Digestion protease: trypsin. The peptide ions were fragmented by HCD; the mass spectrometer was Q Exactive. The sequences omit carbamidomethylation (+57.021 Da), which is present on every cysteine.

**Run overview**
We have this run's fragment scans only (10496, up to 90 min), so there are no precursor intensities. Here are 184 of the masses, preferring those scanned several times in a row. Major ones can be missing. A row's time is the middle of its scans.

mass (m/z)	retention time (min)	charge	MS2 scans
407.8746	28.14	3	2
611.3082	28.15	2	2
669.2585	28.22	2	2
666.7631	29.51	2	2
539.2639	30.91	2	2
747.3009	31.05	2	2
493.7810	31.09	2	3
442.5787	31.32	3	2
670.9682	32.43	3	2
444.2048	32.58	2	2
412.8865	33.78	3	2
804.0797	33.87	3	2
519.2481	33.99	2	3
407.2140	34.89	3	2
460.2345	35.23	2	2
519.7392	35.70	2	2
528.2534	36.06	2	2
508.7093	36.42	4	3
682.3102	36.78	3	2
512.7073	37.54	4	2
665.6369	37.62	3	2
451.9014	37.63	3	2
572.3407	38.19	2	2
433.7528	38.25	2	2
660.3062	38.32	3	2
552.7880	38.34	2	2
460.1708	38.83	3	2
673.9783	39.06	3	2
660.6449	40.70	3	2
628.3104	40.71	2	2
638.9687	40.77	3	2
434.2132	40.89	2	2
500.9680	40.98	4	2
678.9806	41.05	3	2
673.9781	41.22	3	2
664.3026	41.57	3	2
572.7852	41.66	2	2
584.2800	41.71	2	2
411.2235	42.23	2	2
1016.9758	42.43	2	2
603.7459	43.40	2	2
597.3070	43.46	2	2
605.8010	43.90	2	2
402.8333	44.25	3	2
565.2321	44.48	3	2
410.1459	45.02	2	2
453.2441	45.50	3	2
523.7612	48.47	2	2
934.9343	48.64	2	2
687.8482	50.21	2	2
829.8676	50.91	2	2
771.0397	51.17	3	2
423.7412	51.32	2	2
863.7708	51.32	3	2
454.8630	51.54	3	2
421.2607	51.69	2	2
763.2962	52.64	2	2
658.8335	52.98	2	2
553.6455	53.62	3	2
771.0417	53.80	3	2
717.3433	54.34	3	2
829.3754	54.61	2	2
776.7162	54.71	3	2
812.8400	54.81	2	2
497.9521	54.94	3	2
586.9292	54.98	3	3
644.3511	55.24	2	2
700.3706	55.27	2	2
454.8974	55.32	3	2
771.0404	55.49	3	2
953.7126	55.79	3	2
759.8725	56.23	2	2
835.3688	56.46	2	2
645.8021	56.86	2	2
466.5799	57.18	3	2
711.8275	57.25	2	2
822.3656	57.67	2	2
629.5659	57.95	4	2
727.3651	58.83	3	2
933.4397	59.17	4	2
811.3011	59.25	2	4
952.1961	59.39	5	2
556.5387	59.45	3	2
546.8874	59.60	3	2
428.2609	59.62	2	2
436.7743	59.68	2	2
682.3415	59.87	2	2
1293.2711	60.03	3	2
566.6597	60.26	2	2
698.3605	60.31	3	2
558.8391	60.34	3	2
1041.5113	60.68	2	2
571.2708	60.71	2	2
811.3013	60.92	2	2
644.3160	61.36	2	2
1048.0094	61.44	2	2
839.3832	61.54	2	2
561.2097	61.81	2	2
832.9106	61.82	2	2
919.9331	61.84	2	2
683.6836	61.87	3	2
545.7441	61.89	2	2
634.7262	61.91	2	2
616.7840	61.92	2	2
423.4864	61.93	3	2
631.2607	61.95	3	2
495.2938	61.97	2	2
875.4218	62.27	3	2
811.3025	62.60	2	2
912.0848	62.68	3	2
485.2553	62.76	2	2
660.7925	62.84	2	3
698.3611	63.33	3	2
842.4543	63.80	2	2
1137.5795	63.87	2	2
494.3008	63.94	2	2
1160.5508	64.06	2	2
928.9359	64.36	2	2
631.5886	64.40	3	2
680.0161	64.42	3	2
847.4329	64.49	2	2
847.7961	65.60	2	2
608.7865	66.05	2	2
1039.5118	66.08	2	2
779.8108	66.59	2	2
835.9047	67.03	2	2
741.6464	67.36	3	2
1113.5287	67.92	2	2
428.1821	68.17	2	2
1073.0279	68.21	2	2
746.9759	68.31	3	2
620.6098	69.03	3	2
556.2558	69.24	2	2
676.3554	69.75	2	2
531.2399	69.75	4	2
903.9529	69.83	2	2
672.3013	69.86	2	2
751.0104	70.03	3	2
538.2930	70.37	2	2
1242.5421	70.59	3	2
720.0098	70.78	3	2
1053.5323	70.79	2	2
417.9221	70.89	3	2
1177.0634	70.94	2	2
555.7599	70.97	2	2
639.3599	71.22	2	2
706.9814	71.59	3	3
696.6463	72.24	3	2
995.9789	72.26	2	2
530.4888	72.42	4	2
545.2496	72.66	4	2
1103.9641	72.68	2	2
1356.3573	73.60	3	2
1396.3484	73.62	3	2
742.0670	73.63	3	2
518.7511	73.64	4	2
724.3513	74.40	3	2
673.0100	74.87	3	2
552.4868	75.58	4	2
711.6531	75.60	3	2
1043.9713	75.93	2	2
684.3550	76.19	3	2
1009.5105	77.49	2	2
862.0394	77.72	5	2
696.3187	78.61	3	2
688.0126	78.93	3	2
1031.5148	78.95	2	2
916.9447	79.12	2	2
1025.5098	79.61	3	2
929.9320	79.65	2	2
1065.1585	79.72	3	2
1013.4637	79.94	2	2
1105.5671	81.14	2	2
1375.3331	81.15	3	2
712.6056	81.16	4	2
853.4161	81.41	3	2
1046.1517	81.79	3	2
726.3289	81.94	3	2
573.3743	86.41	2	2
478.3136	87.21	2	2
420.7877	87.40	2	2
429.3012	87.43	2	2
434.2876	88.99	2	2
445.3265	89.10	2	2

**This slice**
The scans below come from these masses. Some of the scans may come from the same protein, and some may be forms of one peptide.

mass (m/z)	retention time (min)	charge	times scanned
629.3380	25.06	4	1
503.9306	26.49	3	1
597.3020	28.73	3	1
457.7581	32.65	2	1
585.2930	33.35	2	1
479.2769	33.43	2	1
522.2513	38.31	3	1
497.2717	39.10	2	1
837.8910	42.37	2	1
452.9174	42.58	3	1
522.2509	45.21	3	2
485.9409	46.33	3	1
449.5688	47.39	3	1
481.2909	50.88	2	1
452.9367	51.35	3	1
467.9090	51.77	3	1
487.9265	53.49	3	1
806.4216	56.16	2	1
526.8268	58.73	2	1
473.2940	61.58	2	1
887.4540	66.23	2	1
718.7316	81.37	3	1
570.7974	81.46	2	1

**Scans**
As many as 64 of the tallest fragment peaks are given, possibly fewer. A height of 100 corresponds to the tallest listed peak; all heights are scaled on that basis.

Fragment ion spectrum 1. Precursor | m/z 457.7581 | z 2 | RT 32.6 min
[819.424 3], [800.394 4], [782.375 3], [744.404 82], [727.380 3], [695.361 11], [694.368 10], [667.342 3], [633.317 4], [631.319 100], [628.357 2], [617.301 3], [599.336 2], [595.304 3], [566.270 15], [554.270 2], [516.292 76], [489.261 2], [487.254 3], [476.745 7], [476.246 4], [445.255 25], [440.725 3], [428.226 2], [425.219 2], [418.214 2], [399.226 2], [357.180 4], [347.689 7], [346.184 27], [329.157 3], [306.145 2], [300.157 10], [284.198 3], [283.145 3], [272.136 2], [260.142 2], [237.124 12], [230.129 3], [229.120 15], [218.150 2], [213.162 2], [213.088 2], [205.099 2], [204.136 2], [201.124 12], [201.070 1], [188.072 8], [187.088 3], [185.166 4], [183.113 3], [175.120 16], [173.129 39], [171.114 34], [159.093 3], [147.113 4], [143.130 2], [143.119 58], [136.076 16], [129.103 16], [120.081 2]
Best hit: AVIDAVGNR
Certainty: 0.99
Alternative assignments: nothing close
Peak labels:
* 175.120 = y1 +R
* 346.184 = y3 +GN
* 445.255 = y4 +V
* 516.292 = y5 +A
* 631.319 = y6 +D
* 744.404 = y7 +I
* 171.114 = b2 +AV
* 284.198 = b3 +I
* 399.226 = b4 +D
* 272.136 = y2-NH3
* 329.157 = y3-NH3
* 428.226 = y4-NH3
* 727.380 = y7-NH3
* 143.119 = a2
* 185.166 = int. VI-CO
* 201.124 = int. ID-CO
* 213.162 = int. VI
* 229.120 = int. ID
* 300.157 = int. IDA

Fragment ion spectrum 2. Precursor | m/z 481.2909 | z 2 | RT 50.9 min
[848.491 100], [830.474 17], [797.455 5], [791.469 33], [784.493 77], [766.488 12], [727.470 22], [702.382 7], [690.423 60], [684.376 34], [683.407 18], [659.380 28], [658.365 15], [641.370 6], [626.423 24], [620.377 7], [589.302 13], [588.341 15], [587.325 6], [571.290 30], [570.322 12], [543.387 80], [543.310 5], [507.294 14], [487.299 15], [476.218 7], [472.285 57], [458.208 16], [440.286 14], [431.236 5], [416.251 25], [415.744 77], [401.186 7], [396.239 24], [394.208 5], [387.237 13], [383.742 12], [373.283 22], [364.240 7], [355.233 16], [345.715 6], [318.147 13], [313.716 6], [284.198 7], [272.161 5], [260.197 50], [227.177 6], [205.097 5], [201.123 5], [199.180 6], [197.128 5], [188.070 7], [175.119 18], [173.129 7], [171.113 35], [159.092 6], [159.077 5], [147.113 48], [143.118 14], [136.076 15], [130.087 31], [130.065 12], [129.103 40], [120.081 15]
Best hit: LGTM(+15.99)GLILK
Certainty: 0.99
Alternative assignments: nothing close
Peak labels:
* 147.113 = y1 +K
* 260.197 = y2 +L
* 373.283 = y3 +I
* 543.387 = y5 +GL
* 690.423 = y6 +M(+15.99)
* 345.715 = y6++
* 791.469 = y7 +T
* 396.239 = y7++
* 848.491 = y8 +G
* 171.113 = b2 +LG
* 272.161 = b3 +T
* 476.218 = b5 +M(+15.99)G
* 589.302 = b6 +L
* 702.382 = b7 +I
* 129.103 = y1-H2O
* 130.087 = y1-NH3
* 626.423 = y6-CH4SO
* 313.716 = y6-CH4SO++
* 727.470 = y7-CH4SO
* 364.240 = y7-CH4SO++
* 387.237 = y7-H2O++
* 784.493 = y8-CH4SO
* 830.474 = y8-H2O
* 415.744 = y8-H2O++
* 401.186 = b4-H2O
* 458.208 = b5-H2O
* 571.290 = b6-H2O
* 684.376 = b7-H2O
* 797.455 = b8-H2O
* 143.118 = a2
* 472.285 = parent-H2O++
* 159.077 = int. GT
* 199.180 = int. LI-CO
* 227.177 = int. LI
* 284.198 = int. GLI
* 318.147 = int. M(+15.99)GL

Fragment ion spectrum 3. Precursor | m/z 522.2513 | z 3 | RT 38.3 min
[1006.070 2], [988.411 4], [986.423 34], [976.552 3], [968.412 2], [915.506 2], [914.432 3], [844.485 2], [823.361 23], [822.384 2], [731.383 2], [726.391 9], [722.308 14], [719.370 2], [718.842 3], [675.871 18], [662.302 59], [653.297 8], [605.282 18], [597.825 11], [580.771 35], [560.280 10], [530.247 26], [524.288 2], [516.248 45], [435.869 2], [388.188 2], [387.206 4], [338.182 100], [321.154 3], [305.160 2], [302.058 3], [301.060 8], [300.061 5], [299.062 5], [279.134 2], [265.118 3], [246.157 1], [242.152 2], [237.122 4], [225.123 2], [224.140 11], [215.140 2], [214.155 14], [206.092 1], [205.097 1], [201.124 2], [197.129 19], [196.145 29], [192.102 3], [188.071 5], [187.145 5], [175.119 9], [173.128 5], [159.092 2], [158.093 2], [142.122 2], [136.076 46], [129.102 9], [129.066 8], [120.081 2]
Best hit: QIYTGYTERDYR
Certainty: 0.99
Alternative assignments: nothing close
Peak labels:
* 175.119 = y1 +R
* 338.182 = y2 +Y
* 305.160 = y4++ +RD
* 530.247 = y8++
* 580.771 = y9++ +T
* 662.302 = y10++ +Y
* 718.842 = y11++ +I
* 242.152 = b2 +QI
* 158.093 = y1-NH3
* 321.154 = y2-NH3
* 653.297 = y10-H2O++
* 224.140 = b2-H2O
* 225.123 = b2-NH3
* 387.206 = b3-H2O
* 388.188 = b3-NH3
* 605.282 = b10-H2O++
* 214.155 = a2
* 516.248 = parent-H2O+++
* 237.122 = int. YT-CO
* 265.118 = int. YT
* 136.076 = imm(Y)

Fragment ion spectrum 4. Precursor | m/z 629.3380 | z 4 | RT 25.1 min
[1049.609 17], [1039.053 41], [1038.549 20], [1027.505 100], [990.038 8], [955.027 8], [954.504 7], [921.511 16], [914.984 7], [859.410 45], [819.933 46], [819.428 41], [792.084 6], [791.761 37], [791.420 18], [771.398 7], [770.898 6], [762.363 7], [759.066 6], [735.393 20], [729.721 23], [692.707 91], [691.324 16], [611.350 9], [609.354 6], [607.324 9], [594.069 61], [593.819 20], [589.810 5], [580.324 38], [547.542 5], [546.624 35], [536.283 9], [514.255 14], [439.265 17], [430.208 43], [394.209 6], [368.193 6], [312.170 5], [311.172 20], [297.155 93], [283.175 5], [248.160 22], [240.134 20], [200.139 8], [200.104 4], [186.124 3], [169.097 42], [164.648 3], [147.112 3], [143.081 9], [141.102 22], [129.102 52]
Best hit: AAPAQPAAAKPAAATAKPAPAGGAEETK
Certainty: 0.99
Alternative assignments: nothing close
Peak labels:
* 147.112 = y1 +K
* 248.160 = y2 +T
* 691.324 = y7
* 762.363 = y8 +A
* 859.410 = y9 +P
* 430.208 = y9++
* 1027.505 = y11 +PA
* 514.255 = y11++
* 735.393 = y16++
* 770.898 = y17++ +A
* 819.428 = y18++ +P
* 546.624 = y18+++
* 954.504 = y21++ +AAK
* 990.038 = y22++ +A
* 1038.549 = y23++ +P
* 692.707 = y23+++
* 759.066 = y25+++ +AQ
* 791.420 = y26+++ +P
* 593.819 = y26++++
* 143.081 = b2 +AA
* 240.134 = b3 +P
* 311.172 = b4 +A
* 536.283 = b6 +QP
* 607.324 = b7 +A
* 129.102 = y1-H2O
* 283.175 = a4
* 141.102 = int. AP-CO
* 169.097 = int. AP
* 200.104 = int. AQ
* 200.139 = int. AK
* 297.155 = int. PAQ
* 368.193 = int. APAQ
* 394.209 = int. PAQP
* 439.265 = int. PAAAK
* 771.398 = y17++ 13C
* 791.761 = y26+++ 13C
* 819.933 = y18++ 13C
* 1039.053 = y23++ 13C

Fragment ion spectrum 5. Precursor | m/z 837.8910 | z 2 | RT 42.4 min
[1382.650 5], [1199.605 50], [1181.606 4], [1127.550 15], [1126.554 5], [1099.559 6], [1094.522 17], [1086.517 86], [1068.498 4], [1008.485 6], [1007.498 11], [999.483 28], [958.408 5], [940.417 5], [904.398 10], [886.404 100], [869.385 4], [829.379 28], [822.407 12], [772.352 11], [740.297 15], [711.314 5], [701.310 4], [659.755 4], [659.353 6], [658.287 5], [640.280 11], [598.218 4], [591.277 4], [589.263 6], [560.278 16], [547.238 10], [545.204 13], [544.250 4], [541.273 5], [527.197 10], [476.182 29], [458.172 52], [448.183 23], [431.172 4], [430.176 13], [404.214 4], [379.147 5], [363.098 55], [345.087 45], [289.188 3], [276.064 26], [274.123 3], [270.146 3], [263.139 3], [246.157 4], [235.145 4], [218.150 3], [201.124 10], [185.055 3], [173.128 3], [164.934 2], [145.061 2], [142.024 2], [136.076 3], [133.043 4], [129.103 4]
Best hit: CDSIISIGGGSSHDAAK
Certainty: 0.99
Alternative assignments: nothing close
Peak labels:
* 218.150 = y2 +AK
* 289.188 = y3 +A
* 404.214 = y4 +D
* 541.273 = y5 +H
* 772.352 = y8 +GSS
* 829.379 = y9 +G
* 886.404 = y10 +G
* 999.483 = y11 +I
* 1086.517 = y12 +S
* 1199.605 = y13 +I
* 276.064 = b2 +CD
* 363.098 = b3 +S
* 476.182 = b4 +I
* 589.263 = b5 +I
* 129.103 = y1-H2O
* 201.124 = y2-NH3
* 869.385 = y10-NH3
* 1068.498 = y12-H2O
* 1181.606 = y13-H2O
* 345.087 = b3-H2O
* 458.172 = b4-H2O
* 658.287 = b6-H2O
* 133.043 = a1
* 448.183 = a4
* 145.061 = int. GS

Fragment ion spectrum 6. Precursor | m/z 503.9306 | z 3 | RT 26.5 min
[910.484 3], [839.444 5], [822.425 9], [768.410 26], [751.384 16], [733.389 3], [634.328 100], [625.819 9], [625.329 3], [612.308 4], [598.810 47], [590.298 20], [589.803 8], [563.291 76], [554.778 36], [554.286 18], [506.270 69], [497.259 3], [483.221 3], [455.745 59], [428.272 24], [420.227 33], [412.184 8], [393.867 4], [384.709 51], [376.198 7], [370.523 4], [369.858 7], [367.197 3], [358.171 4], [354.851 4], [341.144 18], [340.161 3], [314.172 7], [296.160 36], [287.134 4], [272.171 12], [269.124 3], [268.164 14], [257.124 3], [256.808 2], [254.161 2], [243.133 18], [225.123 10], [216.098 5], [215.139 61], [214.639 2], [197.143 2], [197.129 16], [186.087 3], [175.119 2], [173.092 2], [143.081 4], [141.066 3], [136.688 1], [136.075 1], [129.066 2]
Best hit: ELAANTAAPAGDRPR
Certainty: 0.99
Alternative assignments: nothing close
Peak labels:
* 175.119 = y1 +R
* 272.171 = y2 +P
* 428.272 = y3 +R
* 214.639 = y3++
* 768.410 = y7
* 384.709 = y7++
* 839.444 = y8 +A
* 420.227 = y8++
* 910.484 = y9 +A
* 455.745 = y9++
* 506.270 = y10++ +T
* 563.291 = y11++ +N
* 598.810 = y12++ +A
* 634.328 = y13++ +A
* 243.133 = b2 +EL
* 314.172 = b3 +A
* 254.161 = y2-H2O
* 751.384 = y7-NH3
* 376.198 = y7-NH3++
* 822.425 = y8-NH3
* 497.259 = y10-H2O++
* 554.286 = y11-H2O++
* 554.778 = y11-NH3++
* 589.803 = y12-H2O++
* 590.298 = y12-NH3++
* 625.329 = y13-H2O++
* 625.819 = y13-NH3++
* 225.123 = b2-H2O
* 296.160 = b3-H2O
* 367.197 = b4-H2O
* 215.139 = a2
* 129.066 = int. AG
* 143.081 = int. AA
* 173.092 = int. TA
* 186.087 = int. AN
* 216.098 = int. NT
* 257.124 = int. AAN
* 269.124 = int. ANT-H2O
* 287.134 = int. ANT
* 341.144 = int. PAGD
* 358.171 = int. AANT

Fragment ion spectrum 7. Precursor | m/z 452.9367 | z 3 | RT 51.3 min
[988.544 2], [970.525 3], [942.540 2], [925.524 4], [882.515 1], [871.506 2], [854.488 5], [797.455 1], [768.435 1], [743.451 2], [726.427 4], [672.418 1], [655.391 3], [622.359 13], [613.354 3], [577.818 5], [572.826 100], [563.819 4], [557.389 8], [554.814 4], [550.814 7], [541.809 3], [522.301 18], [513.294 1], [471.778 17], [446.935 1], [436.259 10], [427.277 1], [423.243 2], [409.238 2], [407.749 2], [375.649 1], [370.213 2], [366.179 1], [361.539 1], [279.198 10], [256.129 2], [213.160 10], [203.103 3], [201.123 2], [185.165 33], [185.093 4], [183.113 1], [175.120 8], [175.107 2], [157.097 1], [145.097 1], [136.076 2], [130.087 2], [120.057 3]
Best hit: LVTTAGAADLLRR
Certainty: 0.99
Alternative assignments: nothing close
Peak labels:
* 175.120 = y1 +R
* 557.389 = y4 +LLR
* 279.198 = y4++
* 672.418 = y5 +D
* 743.451 = y6 +A
* 407.749 = y7++ +A
* 871.506 = y8 +G
* 436.259 = y8++
* 942.540 = y9 +A
* 471.778 = y9++
* 522.301 = y10++ +T
* 572.826 = y11++ +T
* 622.359 = y12++ +V
* 213.160 = b2 +LV
* 427.277 = y3-NH3
* 655.391 = y5-NH3
* 726.427 = y6-NH3
* 797.455 = y7-NH3
* 854.488 = y8-NH3
* 925.524 = y9-NH3
* 513.294 = y10-H2O++
* 563.819 = y11-H2O++
* 613.354 = y12-H2O++
* 185.165 = a2
* 446.935 = parent-H2O+++
* 175.107 = int. TT-CO
* 183.113 = int. VT-H2O
* 185.093 = int. TT-H2O
* 201.123 = int. VT
* 203.103 = int. TT

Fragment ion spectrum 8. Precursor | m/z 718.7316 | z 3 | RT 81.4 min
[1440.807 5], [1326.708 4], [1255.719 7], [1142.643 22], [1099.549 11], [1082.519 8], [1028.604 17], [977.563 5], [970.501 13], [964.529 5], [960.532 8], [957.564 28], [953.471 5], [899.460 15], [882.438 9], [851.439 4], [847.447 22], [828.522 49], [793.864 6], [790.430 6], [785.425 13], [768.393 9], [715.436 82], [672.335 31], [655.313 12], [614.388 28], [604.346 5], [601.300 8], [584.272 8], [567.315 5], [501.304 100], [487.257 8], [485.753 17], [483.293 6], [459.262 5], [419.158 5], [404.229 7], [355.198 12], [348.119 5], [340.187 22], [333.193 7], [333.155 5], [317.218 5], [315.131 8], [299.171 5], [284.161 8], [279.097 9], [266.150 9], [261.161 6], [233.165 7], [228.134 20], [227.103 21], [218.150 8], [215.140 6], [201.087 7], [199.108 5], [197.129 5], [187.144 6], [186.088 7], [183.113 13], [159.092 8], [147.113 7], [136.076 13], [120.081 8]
Best hit: GAVPELFNALNAEITLPSVAK
Certainty: 0.99
Alternative assignments: nothing close
Peak labels:
* 147.113 = y1 +K
* 218.150 = y2 +A
* 317.218 = y3 +V
* 501.304 = y5 +PS
* 614.388 = y6 +L
* 715.436 = y7 +T
* 828.522 = y8 +I
* 957.564 = y9 +E
* 1028.604 = y10 +A
* 1142.643 = y11 +N
* 1255.719 = y12 +L
* 1440.807 = y14 +NA
* 228.134 = b3 +GAV
* 567.315 = b6 +PEL
* 899.460 = b9 +FNA
* 483.293 = y5-H2O
* 882.438 = b9-NH3
* 186.088 = int. NA
* 187.144 = int. IT-CO
* 197.129 = int. VP
* 199.108 = int. PE-CO
* 201.087 = int. AE
* 215.140 = int. IT
* 227.103 = int. PE
* 233.165 = int. LF-CO
* 261.161 = int. LF
* 266.150 = int. PSV-H2O
* 284.161 = int. PSV
* 299.171 = int. NAL
* 315.131 = int. NAE
* 333.155 = int. FNA
* 340.187 = int. PEL
* 355.198 = int. PSVA
* 487.257 = int. PELF
* 601.300 = int. PELFN
* 672.335 = int. PELFNA
* 120.081 = imm(F)

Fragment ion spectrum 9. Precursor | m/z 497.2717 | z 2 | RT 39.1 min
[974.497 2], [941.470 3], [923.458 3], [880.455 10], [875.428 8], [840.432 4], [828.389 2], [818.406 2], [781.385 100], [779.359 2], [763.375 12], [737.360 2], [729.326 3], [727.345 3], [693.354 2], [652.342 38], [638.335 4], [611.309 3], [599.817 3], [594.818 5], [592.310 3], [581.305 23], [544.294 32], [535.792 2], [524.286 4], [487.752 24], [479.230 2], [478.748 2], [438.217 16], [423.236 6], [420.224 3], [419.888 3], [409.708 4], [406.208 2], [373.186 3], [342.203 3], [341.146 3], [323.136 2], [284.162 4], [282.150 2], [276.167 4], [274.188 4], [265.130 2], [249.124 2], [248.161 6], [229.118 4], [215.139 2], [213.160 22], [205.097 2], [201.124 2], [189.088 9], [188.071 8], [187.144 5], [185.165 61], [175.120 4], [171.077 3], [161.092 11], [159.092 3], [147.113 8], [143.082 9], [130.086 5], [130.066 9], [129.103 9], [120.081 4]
Best hit: LVEAGTFTR
Certainty: 0.99
Alternative assignments: nothing close
Peak labels:
* 175.120 = y1 +R
* 276.167 = y2 +T
* 423.236 = y3 +F
* 524.286 = y4 +T
* 581.305 = y5 +G
* 652.342 = y6 +A
* 781.385 = y7 +E
* 880.455 = y8 +V
* 213.160 = b2 +LV
* 342.203 = b3 +E
* 406.208 = y3-NH3
* 282.150 = y5-H2O++
* 763.375 = y7-H2O
* 185.165 = a2
* 201.124 = int. VE-CO
* 229.118 = int. VE
* 249.124 = int. TF
* 120.081 = imm(F)

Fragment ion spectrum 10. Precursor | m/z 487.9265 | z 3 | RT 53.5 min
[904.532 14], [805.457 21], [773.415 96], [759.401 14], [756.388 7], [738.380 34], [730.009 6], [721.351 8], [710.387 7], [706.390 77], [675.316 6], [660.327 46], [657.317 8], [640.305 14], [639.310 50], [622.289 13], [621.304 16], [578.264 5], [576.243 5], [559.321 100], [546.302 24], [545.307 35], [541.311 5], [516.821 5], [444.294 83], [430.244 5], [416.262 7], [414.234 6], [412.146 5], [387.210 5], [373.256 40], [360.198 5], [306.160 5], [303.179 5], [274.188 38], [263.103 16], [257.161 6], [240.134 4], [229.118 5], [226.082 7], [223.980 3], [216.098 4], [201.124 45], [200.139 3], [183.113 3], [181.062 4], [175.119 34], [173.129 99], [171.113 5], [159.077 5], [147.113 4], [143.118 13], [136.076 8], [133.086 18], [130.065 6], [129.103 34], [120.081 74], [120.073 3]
Best hit: ENGEKVVFDAVVR
Certainty: 0.99
Alternative assignments: nothing close
Peak labels:
* 175.119 = y1 +R
* 274.188 = y2 +V
* 373.256 = y3 +V
* 444.294 = y4 +A
* 559.321 = y5 +D
* 706.390 = y6 +F
* 805.457 = y7 +V
* 904.532 = y8 +V
* 657.317 = b6
* 756.388 = b7 +V
* 257.161 = y2-NH3
* 541.311 = y5-H2O
* 226.082 = b2-H2O
* 412.146 = b4-H2O
* 639.310 = b6-H2O
* 738.380 = b7-H2O
* 216.098 = a2
* 143.118 = int. AV-CO
* 171.113 = int. AV
* 263.103 = int. FD
* 414.234 = int. GEKV
* 120.081 = imm(F)

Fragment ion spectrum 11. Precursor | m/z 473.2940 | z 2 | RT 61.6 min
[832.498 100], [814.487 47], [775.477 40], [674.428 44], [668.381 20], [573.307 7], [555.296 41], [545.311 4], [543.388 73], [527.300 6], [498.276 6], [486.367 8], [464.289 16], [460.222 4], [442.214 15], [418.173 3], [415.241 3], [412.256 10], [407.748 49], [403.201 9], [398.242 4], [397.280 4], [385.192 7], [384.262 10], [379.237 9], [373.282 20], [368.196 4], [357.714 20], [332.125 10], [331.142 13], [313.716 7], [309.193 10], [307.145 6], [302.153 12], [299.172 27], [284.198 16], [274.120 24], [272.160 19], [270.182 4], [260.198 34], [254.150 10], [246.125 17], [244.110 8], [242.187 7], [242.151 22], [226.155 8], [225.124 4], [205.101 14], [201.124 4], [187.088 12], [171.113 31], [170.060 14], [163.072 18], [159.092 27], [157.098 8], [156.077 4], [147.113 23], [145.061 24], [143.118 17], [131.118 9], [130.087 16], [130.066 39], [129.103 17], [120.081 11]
Relative to scan 2, the neutral mass is about 15.99 Da lighter. The peaks in common include scan 2's b2, b3, y1, y2, y3 and y5. Moved by the same mass: that scan's b5 to 460.222, b6 to 573.307, y6 to 674.428, y7 to 775.477, y8 to 832.498.
Best hit: LGTMGLILK
Certainty: 0.99
Alternative assignments: nothing close
Peak labels:
* 147.113 = y1 +K
* 260.198 = y2 +L
* 373.282 = y3 +I
* 486.367 = y4 +L
* 543.388 = y5 +G
* 674.428 = y6 +M
* 775.477 = y7 +T
* 832.498 = y8 +G
* 171.113 = b2 +LG
* 272.160 = b3 +T
* 403.201 = b4 +M
* 460.222 = b5 +G
* 573.307 = b6 +L
* 129.103 = y1-H2O
* 130.087 = y1-NH3
* 242.187 = y2-H2O
* 379.237 = y7-H2O++
* 814.487 = y8-H2O
* 407.748 = y8-H2O++
* 254.150 = b3-H2O
* 385.192 = b4-H2O
* 442.214 = b5-H2O
* 555.296 = b6-H2O
* 668.381 = b7-H2O
* 143.118 = a2
* 545.311 = a6
* 464.289 = parent-H2O++
* 284.198 = int. GLI
* 302.153 = int. MGL
* 397.280 = int. GLIL
* 415.241 = int. MGLI

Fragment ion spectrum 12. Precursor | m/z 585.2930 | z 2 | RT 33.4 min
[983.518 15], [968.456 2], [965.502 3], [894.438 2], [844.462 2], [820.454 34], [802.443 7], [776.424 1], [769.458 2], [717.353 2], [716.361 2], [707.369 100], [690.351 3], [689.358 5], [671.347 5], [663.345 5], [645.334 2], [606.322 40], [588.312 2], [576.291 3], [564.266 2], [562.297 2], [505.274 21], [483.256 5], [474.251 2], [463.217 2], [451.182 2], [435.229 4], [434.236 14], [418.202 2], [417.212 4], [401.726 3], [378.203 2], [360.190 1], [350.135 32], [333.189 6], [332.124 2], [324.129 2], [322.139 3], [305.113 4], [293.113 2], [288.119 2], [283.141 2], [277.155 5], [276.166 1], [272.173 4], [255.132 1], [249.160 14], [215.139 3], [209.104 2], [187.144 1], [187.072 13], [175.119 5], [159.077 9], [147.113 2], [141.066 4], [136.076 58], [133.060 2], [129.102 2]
Best hit: GEYLTTATGTR
Certainty: 0.99
Alternative assignments: nothing close
Peak labels:
* 175.119 = y1 +R
* 276.166 = y2 +T
* 333.189 = y3 +G
* 434.236 = y4 +T
* 505.274 = y5 +A
* 606.322 = y6 +T
* 707.369 = y7 +T
* 820.454 = y8 +L
* 983.518 = y9 +Y
* 187.072 = b2 +GE
* 350.135 = b3 +Y
* 463.217 = b4 +L
* 564.266 = b5 +T
* 417.212 = y4-NH3
* 588.312 = y6-H2O
* 689.358 = y7-H2O
* 802.443 = y8-H2O
* 401.726 = y8-H2O++
* 965.502 = y9-H2O
* 483.256 = y9-H2O++
* 332.124 = b3-H2O
* 159.077 = a2
* 322.139 = a3
* 576.291 = parent-H2O++
* 187.144 = int. LT-CO
* 215.139 = int. LT
* 249.160 = int. YL-CO
* 277.155 = int. YL
* 293.113 = int. EY
* 360.190 = int. YLT-H2O
* 378.203 = int. YLT
* 136.076 = imm(Y)

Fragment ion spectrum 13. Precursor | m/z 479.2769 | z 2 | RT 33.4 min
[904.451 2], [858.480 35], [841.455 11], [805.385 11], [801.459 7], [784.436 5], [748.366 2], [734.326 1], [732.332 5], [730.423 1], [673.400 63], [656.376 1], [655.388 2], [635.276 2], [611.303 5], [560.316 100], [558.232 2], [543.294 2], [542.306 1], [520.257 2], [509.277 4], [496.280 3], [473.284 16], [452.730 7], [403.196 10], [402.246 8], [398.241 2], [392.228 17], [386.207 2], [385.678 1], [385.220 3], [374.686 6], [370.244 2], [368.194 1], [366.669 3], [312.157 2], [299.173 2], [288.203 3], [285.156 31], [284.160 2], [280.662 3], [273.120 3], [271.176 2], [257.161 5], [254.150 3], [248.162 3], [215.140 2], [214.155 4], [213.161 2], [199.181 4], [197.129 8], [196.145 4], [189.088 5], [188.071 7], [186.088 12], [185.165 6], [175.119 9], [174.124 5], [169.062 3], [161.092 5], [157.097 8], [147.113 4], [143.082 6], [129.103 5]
Best hit: VGQISANIR
Certainty: 0.99
Alternative assignments: nothing close
Peak labels:
* 175.119 = y1 +R
* 288.203 = y2 +I
* 402.246 = y3 +N
* 473.284 = y4 +A
* 560.316 = y5 +S
* 280.662 = y5++
* 673.400 = y6 +I
* 801.459 = y7 +Q
* 858.480 = y8 +G
* 157.097 = b2 +VG
* 285.156 = b3 +Q
* 398.241 = b4 +I
* 271.176 = y2-NH3
* 385.220 = y3-NH3
* 542.306 = y5-H2O
* 543.294 = y5-NH3
* 655.388 = y6-H2O
* 656.376 = y6-NH3
* 784.436 = y7-NH3
* 392.228 = y7-H2O++
* 841.455 = y8-NH3
* 129.103 = a2
* 257.161 = a3
* 370.244 = a4
* 186.088 = int. GQ
* 273.120 = int. SAN
* 299.173 = int. GQI
* 386.207 = int. GQIS

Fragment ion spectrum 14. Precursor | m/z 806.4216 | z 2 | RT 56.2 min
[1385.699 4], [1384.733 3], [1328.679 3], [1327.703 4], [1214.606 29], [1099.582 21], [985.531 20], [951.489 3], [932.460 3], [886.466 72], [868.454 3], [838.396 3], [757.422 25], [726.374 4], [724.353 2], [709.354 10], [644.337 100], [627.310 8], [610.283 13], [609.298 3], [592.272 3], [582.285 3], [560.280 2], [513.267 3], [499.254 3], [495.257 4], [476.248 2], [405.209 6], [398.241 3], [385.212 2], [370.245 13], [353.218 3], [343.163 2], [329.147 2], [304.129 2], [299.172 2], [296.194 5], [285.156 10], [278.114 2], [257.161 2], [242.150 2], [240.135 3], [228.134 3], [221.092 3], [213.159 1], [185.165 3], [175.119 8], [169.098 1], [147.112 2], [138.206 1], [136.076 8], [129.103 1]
Best hit: AGVGLDNVEIPAATER
Certainty: 0.99
Alternative assignments: nothing close
Peak labels:
* 175.119 = y1 +R
* 405.209 = y3 +TE
* 476.248 = y4 +A
* 644.337 = y6 +PA
* 757.422 = y7 +I
* 886.466 = y8 +E
* 985.531 = y9 +V
* 1099.582 = y10 +N
* 1214.606 = y11 +D
* 228.134 = b3 +AGV
* 285.156 = b4 +G
* 398.241 = b5 +L
* 513.267 = b6 +D
* 627.310 = b7 +N
* 726.374 = b8 +V
* 868.454 = y8-H2O
* 495.257 = b6-H2O
* 609.298 = b7-H2O
* 610.283 = b7-NH3
* 709.354 = b8-NH3
* 838.396 = b9-NH3
* 951.489 = b10-NH3
* 257.161 = a4
* 370.245 = a5
* 169.098 = int. PA
* 240.135 = int. PAA
* 329.147 = int. DNV
* 343.163 = int. LDN
* 353.218 = int. IPAA

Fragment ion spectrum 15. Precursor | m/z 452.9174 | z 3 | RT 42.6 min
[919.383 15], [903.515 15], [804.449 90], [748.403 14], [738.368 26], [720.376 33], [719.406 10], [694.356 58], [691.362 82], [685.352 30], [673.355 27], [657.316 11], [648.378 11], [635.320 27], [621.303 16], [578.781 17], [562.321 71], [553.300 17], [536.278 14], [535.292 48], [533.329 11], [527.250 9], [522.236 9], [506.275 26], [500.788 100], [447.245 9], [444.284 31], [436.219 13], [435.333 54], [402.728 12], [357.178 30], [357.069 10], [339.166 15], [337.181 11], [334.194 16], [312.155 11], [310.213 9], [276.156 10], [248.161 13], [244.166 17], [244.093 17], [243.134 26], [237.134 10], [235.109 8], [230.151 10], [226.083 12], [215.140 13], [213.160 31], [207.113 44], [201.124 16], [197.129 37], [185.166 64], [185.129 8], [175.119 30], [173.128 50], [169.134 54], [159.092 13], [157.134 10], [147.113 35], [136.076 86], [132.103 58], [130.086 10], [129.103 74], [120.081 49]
Best hit: QDIPVLEGTKEK
Certainty: 0.99
Alternative assignments: nothing close
Peak labels:
* 147.113 = y1 +K
* 276.156 = y2 +E
* 562.321 = y5 +GTK
* 691.362 = y6 +E
* 804.449 = y7 +L
* 402.728 = y7++
* 903.515 = y8 +V
* 500.788 = y9++ +P
* 334.194 = y9+++
* 244.093 = b2 +QD
* 357.178 = b3 +I
* 553.300 = b5 +PV
* 129.103 = y1-H2O
* 130.086 = y1-NH3
* 673.355 = y6-H2O
* 337.181 = y6-H2O++
* 226.083 = b2-H2O
* 339.166 = b3-H2O
* 436.219 = b4-H2O
* 535.292 = b5-H2O
* 536.278 = b5-NH3
* 648.378 = b6-H2O
* 447.245 = parent-NH3+++
* 310.213 = int. IPV

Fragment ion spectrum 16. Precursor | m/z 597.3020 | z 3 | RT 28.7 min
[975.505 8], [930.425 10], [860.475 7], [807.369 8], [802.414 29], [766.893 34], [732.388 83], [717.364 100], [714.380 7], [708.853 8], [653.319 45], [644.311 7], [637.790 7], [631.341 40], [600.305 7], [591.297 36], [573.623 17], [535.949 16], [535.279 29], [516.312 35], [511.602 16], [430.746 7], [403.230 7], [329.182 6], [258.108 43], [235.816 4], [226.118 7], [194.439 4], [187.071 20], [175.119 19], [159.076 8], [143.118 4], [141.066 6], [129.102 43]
Best hit: ADAVKDSQDKTDLVER
Certainty: 0.99
Alternative assignments: nothing close
Peak labels:
* 175.119 = y1 +R
* 403.230 = y3 +VE
* 516.312 = y4 +L
* 631.341 = y5 +D
* 732.388 = y6 +T
* 860.475 = y7 +K
* 430.746 = y7++
* 975.505 = y8 +D
* 653.319 = y11++ +DSQ
* 717.364 = y12++ +K
* 766.893 = y13++ +V
* 511.602 = y13+++
* 802.414 = y14++ +A
* 535.279 = y14+++
* 573.623 = y15+++ +D
* 187.071 = b2 +AD
* 258.108 = b3 +A
* 600.305 = b6 +VKD
* 930.425 = b9 +SQD
* 637.790 = b12++ +KTD
* 714.380 = y6-H2O
* 644.311 = y11-H2O++
* 708.853 = y12-NH3++
* 159.076 = a2
* 591.297 = parent-H2O+++

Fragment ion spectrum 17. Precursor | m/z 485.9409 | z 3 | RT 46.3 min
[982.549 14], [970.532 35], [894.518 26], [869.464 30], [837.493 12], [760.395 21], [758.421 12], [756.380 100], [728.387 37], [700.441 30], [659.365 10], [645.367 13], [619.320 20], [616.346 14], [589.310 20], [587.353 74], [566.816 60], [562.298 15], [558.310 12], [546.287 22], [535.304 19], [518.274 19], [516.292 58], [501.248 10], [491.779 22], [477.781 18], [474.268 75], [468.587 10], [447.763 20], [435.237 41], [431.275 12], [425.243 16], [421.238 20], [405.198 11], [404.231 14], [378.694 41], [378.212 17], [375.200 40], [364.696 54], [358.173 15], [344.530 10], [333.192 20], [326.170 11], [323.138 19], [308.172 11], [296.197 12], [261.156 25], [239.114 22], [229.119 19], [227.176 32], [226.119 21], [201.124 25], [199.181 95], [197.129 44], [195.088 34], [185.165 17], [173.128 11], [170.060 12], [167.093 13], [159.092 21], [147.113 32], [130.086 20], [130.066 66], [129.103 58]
Best hit: (-17.03)-QLVTHGHLLVNNK
Certainty: 0.99
Alternative assignments: nothing close
Peak labels:
* 147.113 = y1 +K
* 261.156 = y2 +N
* 375.200 = y3 +N
* 474.268 = y4 +V
* 587.353 = y5 +L
* 700.441 = y6 +L
* 837.493 = y7 +H
* 894.518 = y8 +G
* 447.763 = y8++
* 516.292 = y9++ +H
* 566.816 = y10++ +T
* 378.212 = y10+++
* 616.346 = y11++ +V
* 425.243 = b4
* 562.298 = b5 +H
* 619.320 = b6 +G
* 756.380 = b7 +H
* 378.694 = b7++
* 869.464 = b8 +L
* 435.237 = b8++
* 982.549 = b9 +L
* 491.779 = b9++
* 129.103 = y1-H2O
* 130.086 = y1-NH3
* 358.173 = y3-NH3
* 197.129 = a2
* 296.197 = a3
* 728.387 = a7
* 167.093 = int. HG-CO
* 173.128 = int. VT-CO
* 195.088 = int. HG
* 199.181 = int. LL-CO
* 201.124 = int. VT
* 227.176 = int. LL
* 239.114 = int. TH
* 308.172 = int. GHL

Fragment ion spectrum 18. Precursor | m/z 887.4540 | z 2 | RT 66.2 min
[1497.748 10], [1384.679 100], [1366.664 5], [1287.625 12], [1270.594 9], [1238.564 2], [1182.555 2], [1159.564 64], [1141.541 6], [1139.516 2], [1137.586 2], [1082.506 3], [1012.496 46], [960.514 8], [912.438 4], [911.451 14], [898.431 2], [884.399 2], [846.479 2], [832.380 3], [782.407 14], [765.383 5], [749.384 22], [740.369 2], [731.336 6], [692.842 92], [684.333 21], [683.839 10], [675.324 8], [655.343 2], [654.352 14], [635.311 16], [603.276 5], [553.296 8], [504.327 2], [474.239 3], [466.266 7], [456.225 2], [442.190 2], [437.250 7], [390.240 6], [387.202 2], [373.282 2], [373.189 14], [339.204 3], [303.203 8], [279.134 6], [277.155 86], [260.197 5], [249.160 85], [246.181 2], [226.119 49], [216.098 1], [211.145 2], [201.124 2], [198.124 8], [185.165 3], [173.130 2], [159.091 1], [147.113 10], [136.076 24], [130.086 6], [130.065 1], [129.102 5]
Best hit: YILPQFTEQTSYGVK
Certainty: 0.99
Alternative assignments: nothing close
Peak labels:
* 147.113 = y1 +K
* 246.181 = y2 +V
* 303.203 = y3 +G
* 466.266 = y4 +Y
* 553.296 = y5 +S
* 654.352 = y6 +T
* 782.407 = y7 +Q
* 911.451 = y8 +E
* 456.225 = y8++
* 1012.496 = y9 +T
* 1159.564 = y10 +F
* 1287.625 = y11 +Q
* 1384.679 = y12 +P
* 692.842 = y12++
* 1497.748 = y13 +L
* 749.384 = y13++
* 277.155 = b2 +YI
* 390.240 = b3 +L
* 129.102 = y1-H2O
* 130.086 = y1-NH3
* 765.383 = y7-NH3
* 1270.594 = y11-NH3
* 635.311 = y11-H2O++
* 1366.664 = y12-H2O
* 683.839 = y12-H2O++
* 684.333 = y12-NH3++
* 249.160 = a2
* 198.124 = int. PQ-CO
* 211.145 = int. LP
* 226.119 = int. PQ
* 339.204 = int. LPQ
* 373.189 = int. PQF
* 474.239 = int. PQFT
* 603.276 = int. PQFTE
* 731.336 = int. PQFTEQ
* 136.076 = imm(Y)

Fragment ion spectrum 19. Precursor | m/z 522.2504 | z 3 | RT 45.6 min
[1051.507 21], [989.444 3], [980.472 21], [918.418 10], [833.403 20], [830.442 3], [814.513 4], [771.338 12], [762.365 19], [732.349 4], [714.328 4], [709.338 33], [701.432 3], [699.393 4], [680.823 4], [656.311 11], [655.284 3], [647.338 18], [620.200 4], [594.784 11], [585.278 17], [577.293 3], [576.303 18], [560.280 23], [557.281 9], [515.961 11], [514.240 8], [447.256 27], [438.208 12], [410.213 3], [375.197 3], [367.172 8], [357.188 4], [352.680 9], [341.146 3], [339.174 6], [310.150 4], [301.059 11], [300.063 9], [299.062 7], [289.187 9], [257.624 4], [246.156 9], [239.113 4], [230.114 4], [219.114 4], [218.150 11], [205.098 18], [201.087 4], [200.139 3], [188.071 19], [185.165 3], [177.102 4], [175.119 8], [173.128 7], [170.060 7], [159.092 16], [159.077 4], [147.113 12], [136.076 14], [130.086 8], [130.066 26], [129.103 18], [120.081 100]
Best hit: FGATHAFADAESAAAK
Certainty: 0.99
Alternative assignments: nothing close
Peak labels:
* 147.113 = y1 +K
* 218.150 = y2 +A
* 289.187 = y3 +A
* 447.256 = y5 +SA
* 576.303 = y6 +E
* 647.338 = y7 +A
* 762.365 = y8 +D
* 833.403 = y9 +A
* 980.472 = y10 +F
* 1051.507 = y11 +A
* 594.784 = y12++ +H
* 680.823 = y14++ +AT
* 709.338 = y15++ +G
* 205.098 = b2 +FG
* 514.240 = b5 +ATH
* 257.624 = b5++
* 585.278 = b6 +A
* 732.349 = b7 +F
* 918.418 = b9 +AD
* 989.444 = b10 +A
* 129.103 = y1-H2O
* 130.086 = y1-NH3
* 200.139 = y2-H2O
* 714.328 = b7-H2O
* 177.102 = a2
* 557.281 = a6
* 159.077 = int. SA
* 201.087 = int. AE
* 219.114 = int. AF
* 230.114 = int. GAT
* 239.113 = int. TH
* 310.150 = int. ATH
* 367.172 = int. GATH
* 120.081 = imm(F)

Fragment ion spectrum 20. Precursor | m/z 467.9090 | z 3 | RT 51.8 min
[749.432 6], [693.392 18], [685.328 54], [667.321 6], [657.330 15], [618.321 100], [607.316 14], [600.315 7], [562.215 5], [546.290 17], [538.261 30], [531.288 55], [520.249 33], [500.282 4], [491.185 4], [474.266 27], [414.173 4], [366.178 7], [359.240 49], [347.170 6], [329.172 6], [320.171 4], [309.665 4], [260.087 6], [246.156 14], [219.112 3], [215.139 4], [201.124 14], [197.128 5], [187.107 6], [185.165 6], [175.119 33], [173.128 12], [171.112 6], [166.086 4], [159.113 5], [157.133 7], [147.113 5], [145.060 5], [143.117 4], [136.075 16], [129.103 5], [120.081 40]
Best hit: DLHTAFVSGDIAR
Certainty: 0.99
Alternative assignments: nothing close
Peak labels:
* 175.119 = y1 +R
* 246.156 = y2 +A
* 359.240 = y3 +I
* 474.266 = y4 +D
* 531.288 = y5 +G
* 618.321 = y6 +S
* 309.665 = y6++
* 366.178 = b3 +DLH
* 538.261 = b5 +TA
* 685.328 = b6 +F
* 600.315 = y6-H2O
* 520.249 = b5-H2O
* 667.321 = b6-H2O
* 201.124 = a2
* 145.060 = int. SG
* 159.113 = int. VS-CO
* 187.107 = int. VS
* 219.112 = int. AF
* 260.087 = int. SGD
* 120.081 = imm(F)

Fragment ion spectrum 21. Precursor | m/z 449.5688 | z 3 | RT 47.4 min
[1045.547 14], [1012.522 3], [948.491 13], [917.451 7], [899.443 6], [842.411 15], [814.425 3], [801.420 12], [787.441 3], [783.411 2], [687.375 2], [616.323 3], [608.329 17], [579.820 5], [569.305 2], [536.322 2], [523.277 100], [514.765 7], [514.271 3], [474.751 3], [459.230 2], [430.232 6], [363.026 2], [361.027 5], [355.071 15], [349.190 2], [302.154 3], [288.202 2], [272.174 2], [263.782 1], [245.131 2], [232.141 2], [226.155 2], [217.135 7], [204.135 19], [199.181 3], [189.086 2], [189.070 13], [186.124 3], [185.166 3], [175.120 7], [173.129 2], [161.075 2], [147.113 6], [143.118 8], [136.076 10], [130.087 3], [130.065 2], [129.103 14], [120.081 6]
Best hit: MGLPFNRTPEGK
Certainty: 0.99
Alternative assignments: nothing close
Peak labels:
* 147.113 = y1 +K
* 204.135 = y2 +G
* 430.232 = y4 +PE
* 687.375 = y6 +RT
* 801.420 = y7 +N
* 948.491 = y8 +F
* 474.751 = y8++
* 1045.547 = y9 +P
* 523.277 = y9++
* 349.190 = y9+++
* 579.820 = y10++ +L
* 608.329 = y11++ +G
* 189.070 = b2 +MG
* 302.154 = b3 +L
* 129.103 = y1-H2O
* 130.087 = y1-NH3
* 186.124 = y2-H2O
* 783.411 = y7-H2O
* 514.271 = y9-H2O++
* 514.765 = y9-NH3++
* 161.075 = a2
* 217.135 = int. PF-CO
* 245.131 = int. PF
* 616.323 = int. PFNRT
* 120.081 = imm(F)

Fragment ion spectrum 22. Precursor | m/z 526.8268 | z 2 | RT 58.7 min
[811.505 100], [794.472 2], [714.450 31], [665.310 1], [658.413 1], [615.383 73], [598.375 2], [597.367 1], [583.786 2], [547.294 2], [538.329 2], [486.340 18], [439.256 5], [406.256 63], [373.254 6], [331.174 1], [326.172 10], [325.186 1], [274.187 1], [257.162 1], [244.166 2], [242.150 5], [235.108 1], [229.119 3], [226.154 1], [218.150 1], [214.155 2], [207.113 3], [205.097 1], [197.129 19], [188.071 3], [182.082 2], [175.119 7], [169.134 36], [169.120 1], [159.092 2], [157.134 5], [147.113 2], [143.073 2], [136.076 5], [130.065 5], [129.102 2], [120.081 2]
Best hit: AGIPVEIVVR
Certainty: 0.99
Alternative assignments: nothing close
Peak labels:
* 175.119 = y1 +R
* 274.187 = y2 +V
* 373.254 = y3 +V
* 486.340 = y4 +I
* 615.383 = y5 +E
* 714.450 = y6 +V
* 811.505 = y7 +P
* 406.256 = y7++
* 242.150 = b3 +AGI
* 257.162 = y2-NH3
* 597.367 = y5-H2O
* 794.472 = y7-NH3
* 214.155 = a3
* 169.134 = int. PV-CO
* 197.129 = int. PV
* 229.119 = int. VE
* 326.172 = int. PVE
* 439.256 = int. IPVE

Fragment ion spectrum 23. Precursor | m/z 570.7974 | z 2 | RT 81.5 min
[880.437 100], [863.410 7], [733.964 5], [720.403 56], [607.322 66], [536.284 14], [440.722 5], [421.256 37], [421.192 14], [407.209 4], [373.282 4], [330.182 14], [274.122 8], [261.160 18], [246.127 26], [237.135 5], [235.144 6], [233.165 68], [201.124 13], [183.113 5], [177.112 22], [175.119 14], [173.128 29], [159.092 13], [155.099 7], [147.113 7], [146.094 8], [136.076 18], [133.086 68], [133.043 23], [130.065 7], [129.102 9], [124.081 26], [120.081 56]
Best hit: FLCIADFVR
Certainty: 0.99
Alternative assignments: nothing close
Peak labels:
* 175.119 = y1 +R
* 421.256 = y3 +FV
* 536.284 = y4 +D
* 607.322 = y5 +A
* 720.403 = y6 +I
* 880.437 = y7 +C
* 440.722 = y7++
* 261.160 = b2 +FL
* 421.192 = b3 +C
* 863.410 = y7-NH3
* 233.165 = a2
* 246.127 = int. LC-CO
* 274.122 = int. LC
* 120.081 = imm(F)
* 133.043 = imm(C(cam))

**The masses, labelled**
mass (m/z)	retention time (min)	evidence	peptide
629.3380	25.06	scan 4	AAPAQPAAAKPAAATAKPAPAGGAEETK
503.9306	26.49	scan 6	ELAANTAAPAGDRPR
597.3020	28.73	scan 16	ADAVKDSQDKTDLVER
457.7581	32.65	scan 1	AVIDAVGNR
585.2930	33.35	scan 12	GEYLTTATGTR
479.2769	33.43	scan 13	VGQISANIR
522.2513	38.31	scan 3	QIYTGYTERDYR
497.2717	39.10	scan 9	LVEAGTFTR
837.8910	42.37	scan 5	CDSIISIGGGSSHDAAK
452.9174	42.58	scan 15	QDIPVLEGTKEK
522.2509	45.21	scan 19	FGATHAFADAESAAAK
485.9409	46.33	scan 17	(-17.03)-QLVTHGHLLVNNK
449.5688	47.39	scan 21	MGLPFNRTPEGK
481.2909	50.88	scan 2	LGTM(+15.99)GLILK
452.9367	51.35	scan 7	LVTTAGAADLLRR
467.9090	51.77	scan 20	DLHTAFVSGDIAR
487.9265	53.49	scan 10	ENGEKVVFDAVVR
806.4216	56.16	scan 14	AGVGLDNVEIPAATER
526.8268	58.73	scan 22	AGIPVEIVVR
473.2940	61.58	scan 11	LGTMGLILK
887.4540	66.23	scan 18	YILPQFTEQTSYGVK
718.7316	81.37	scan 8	GAVPELFNALNAEITLPSVAK
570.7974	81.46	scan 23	FLCIADFVR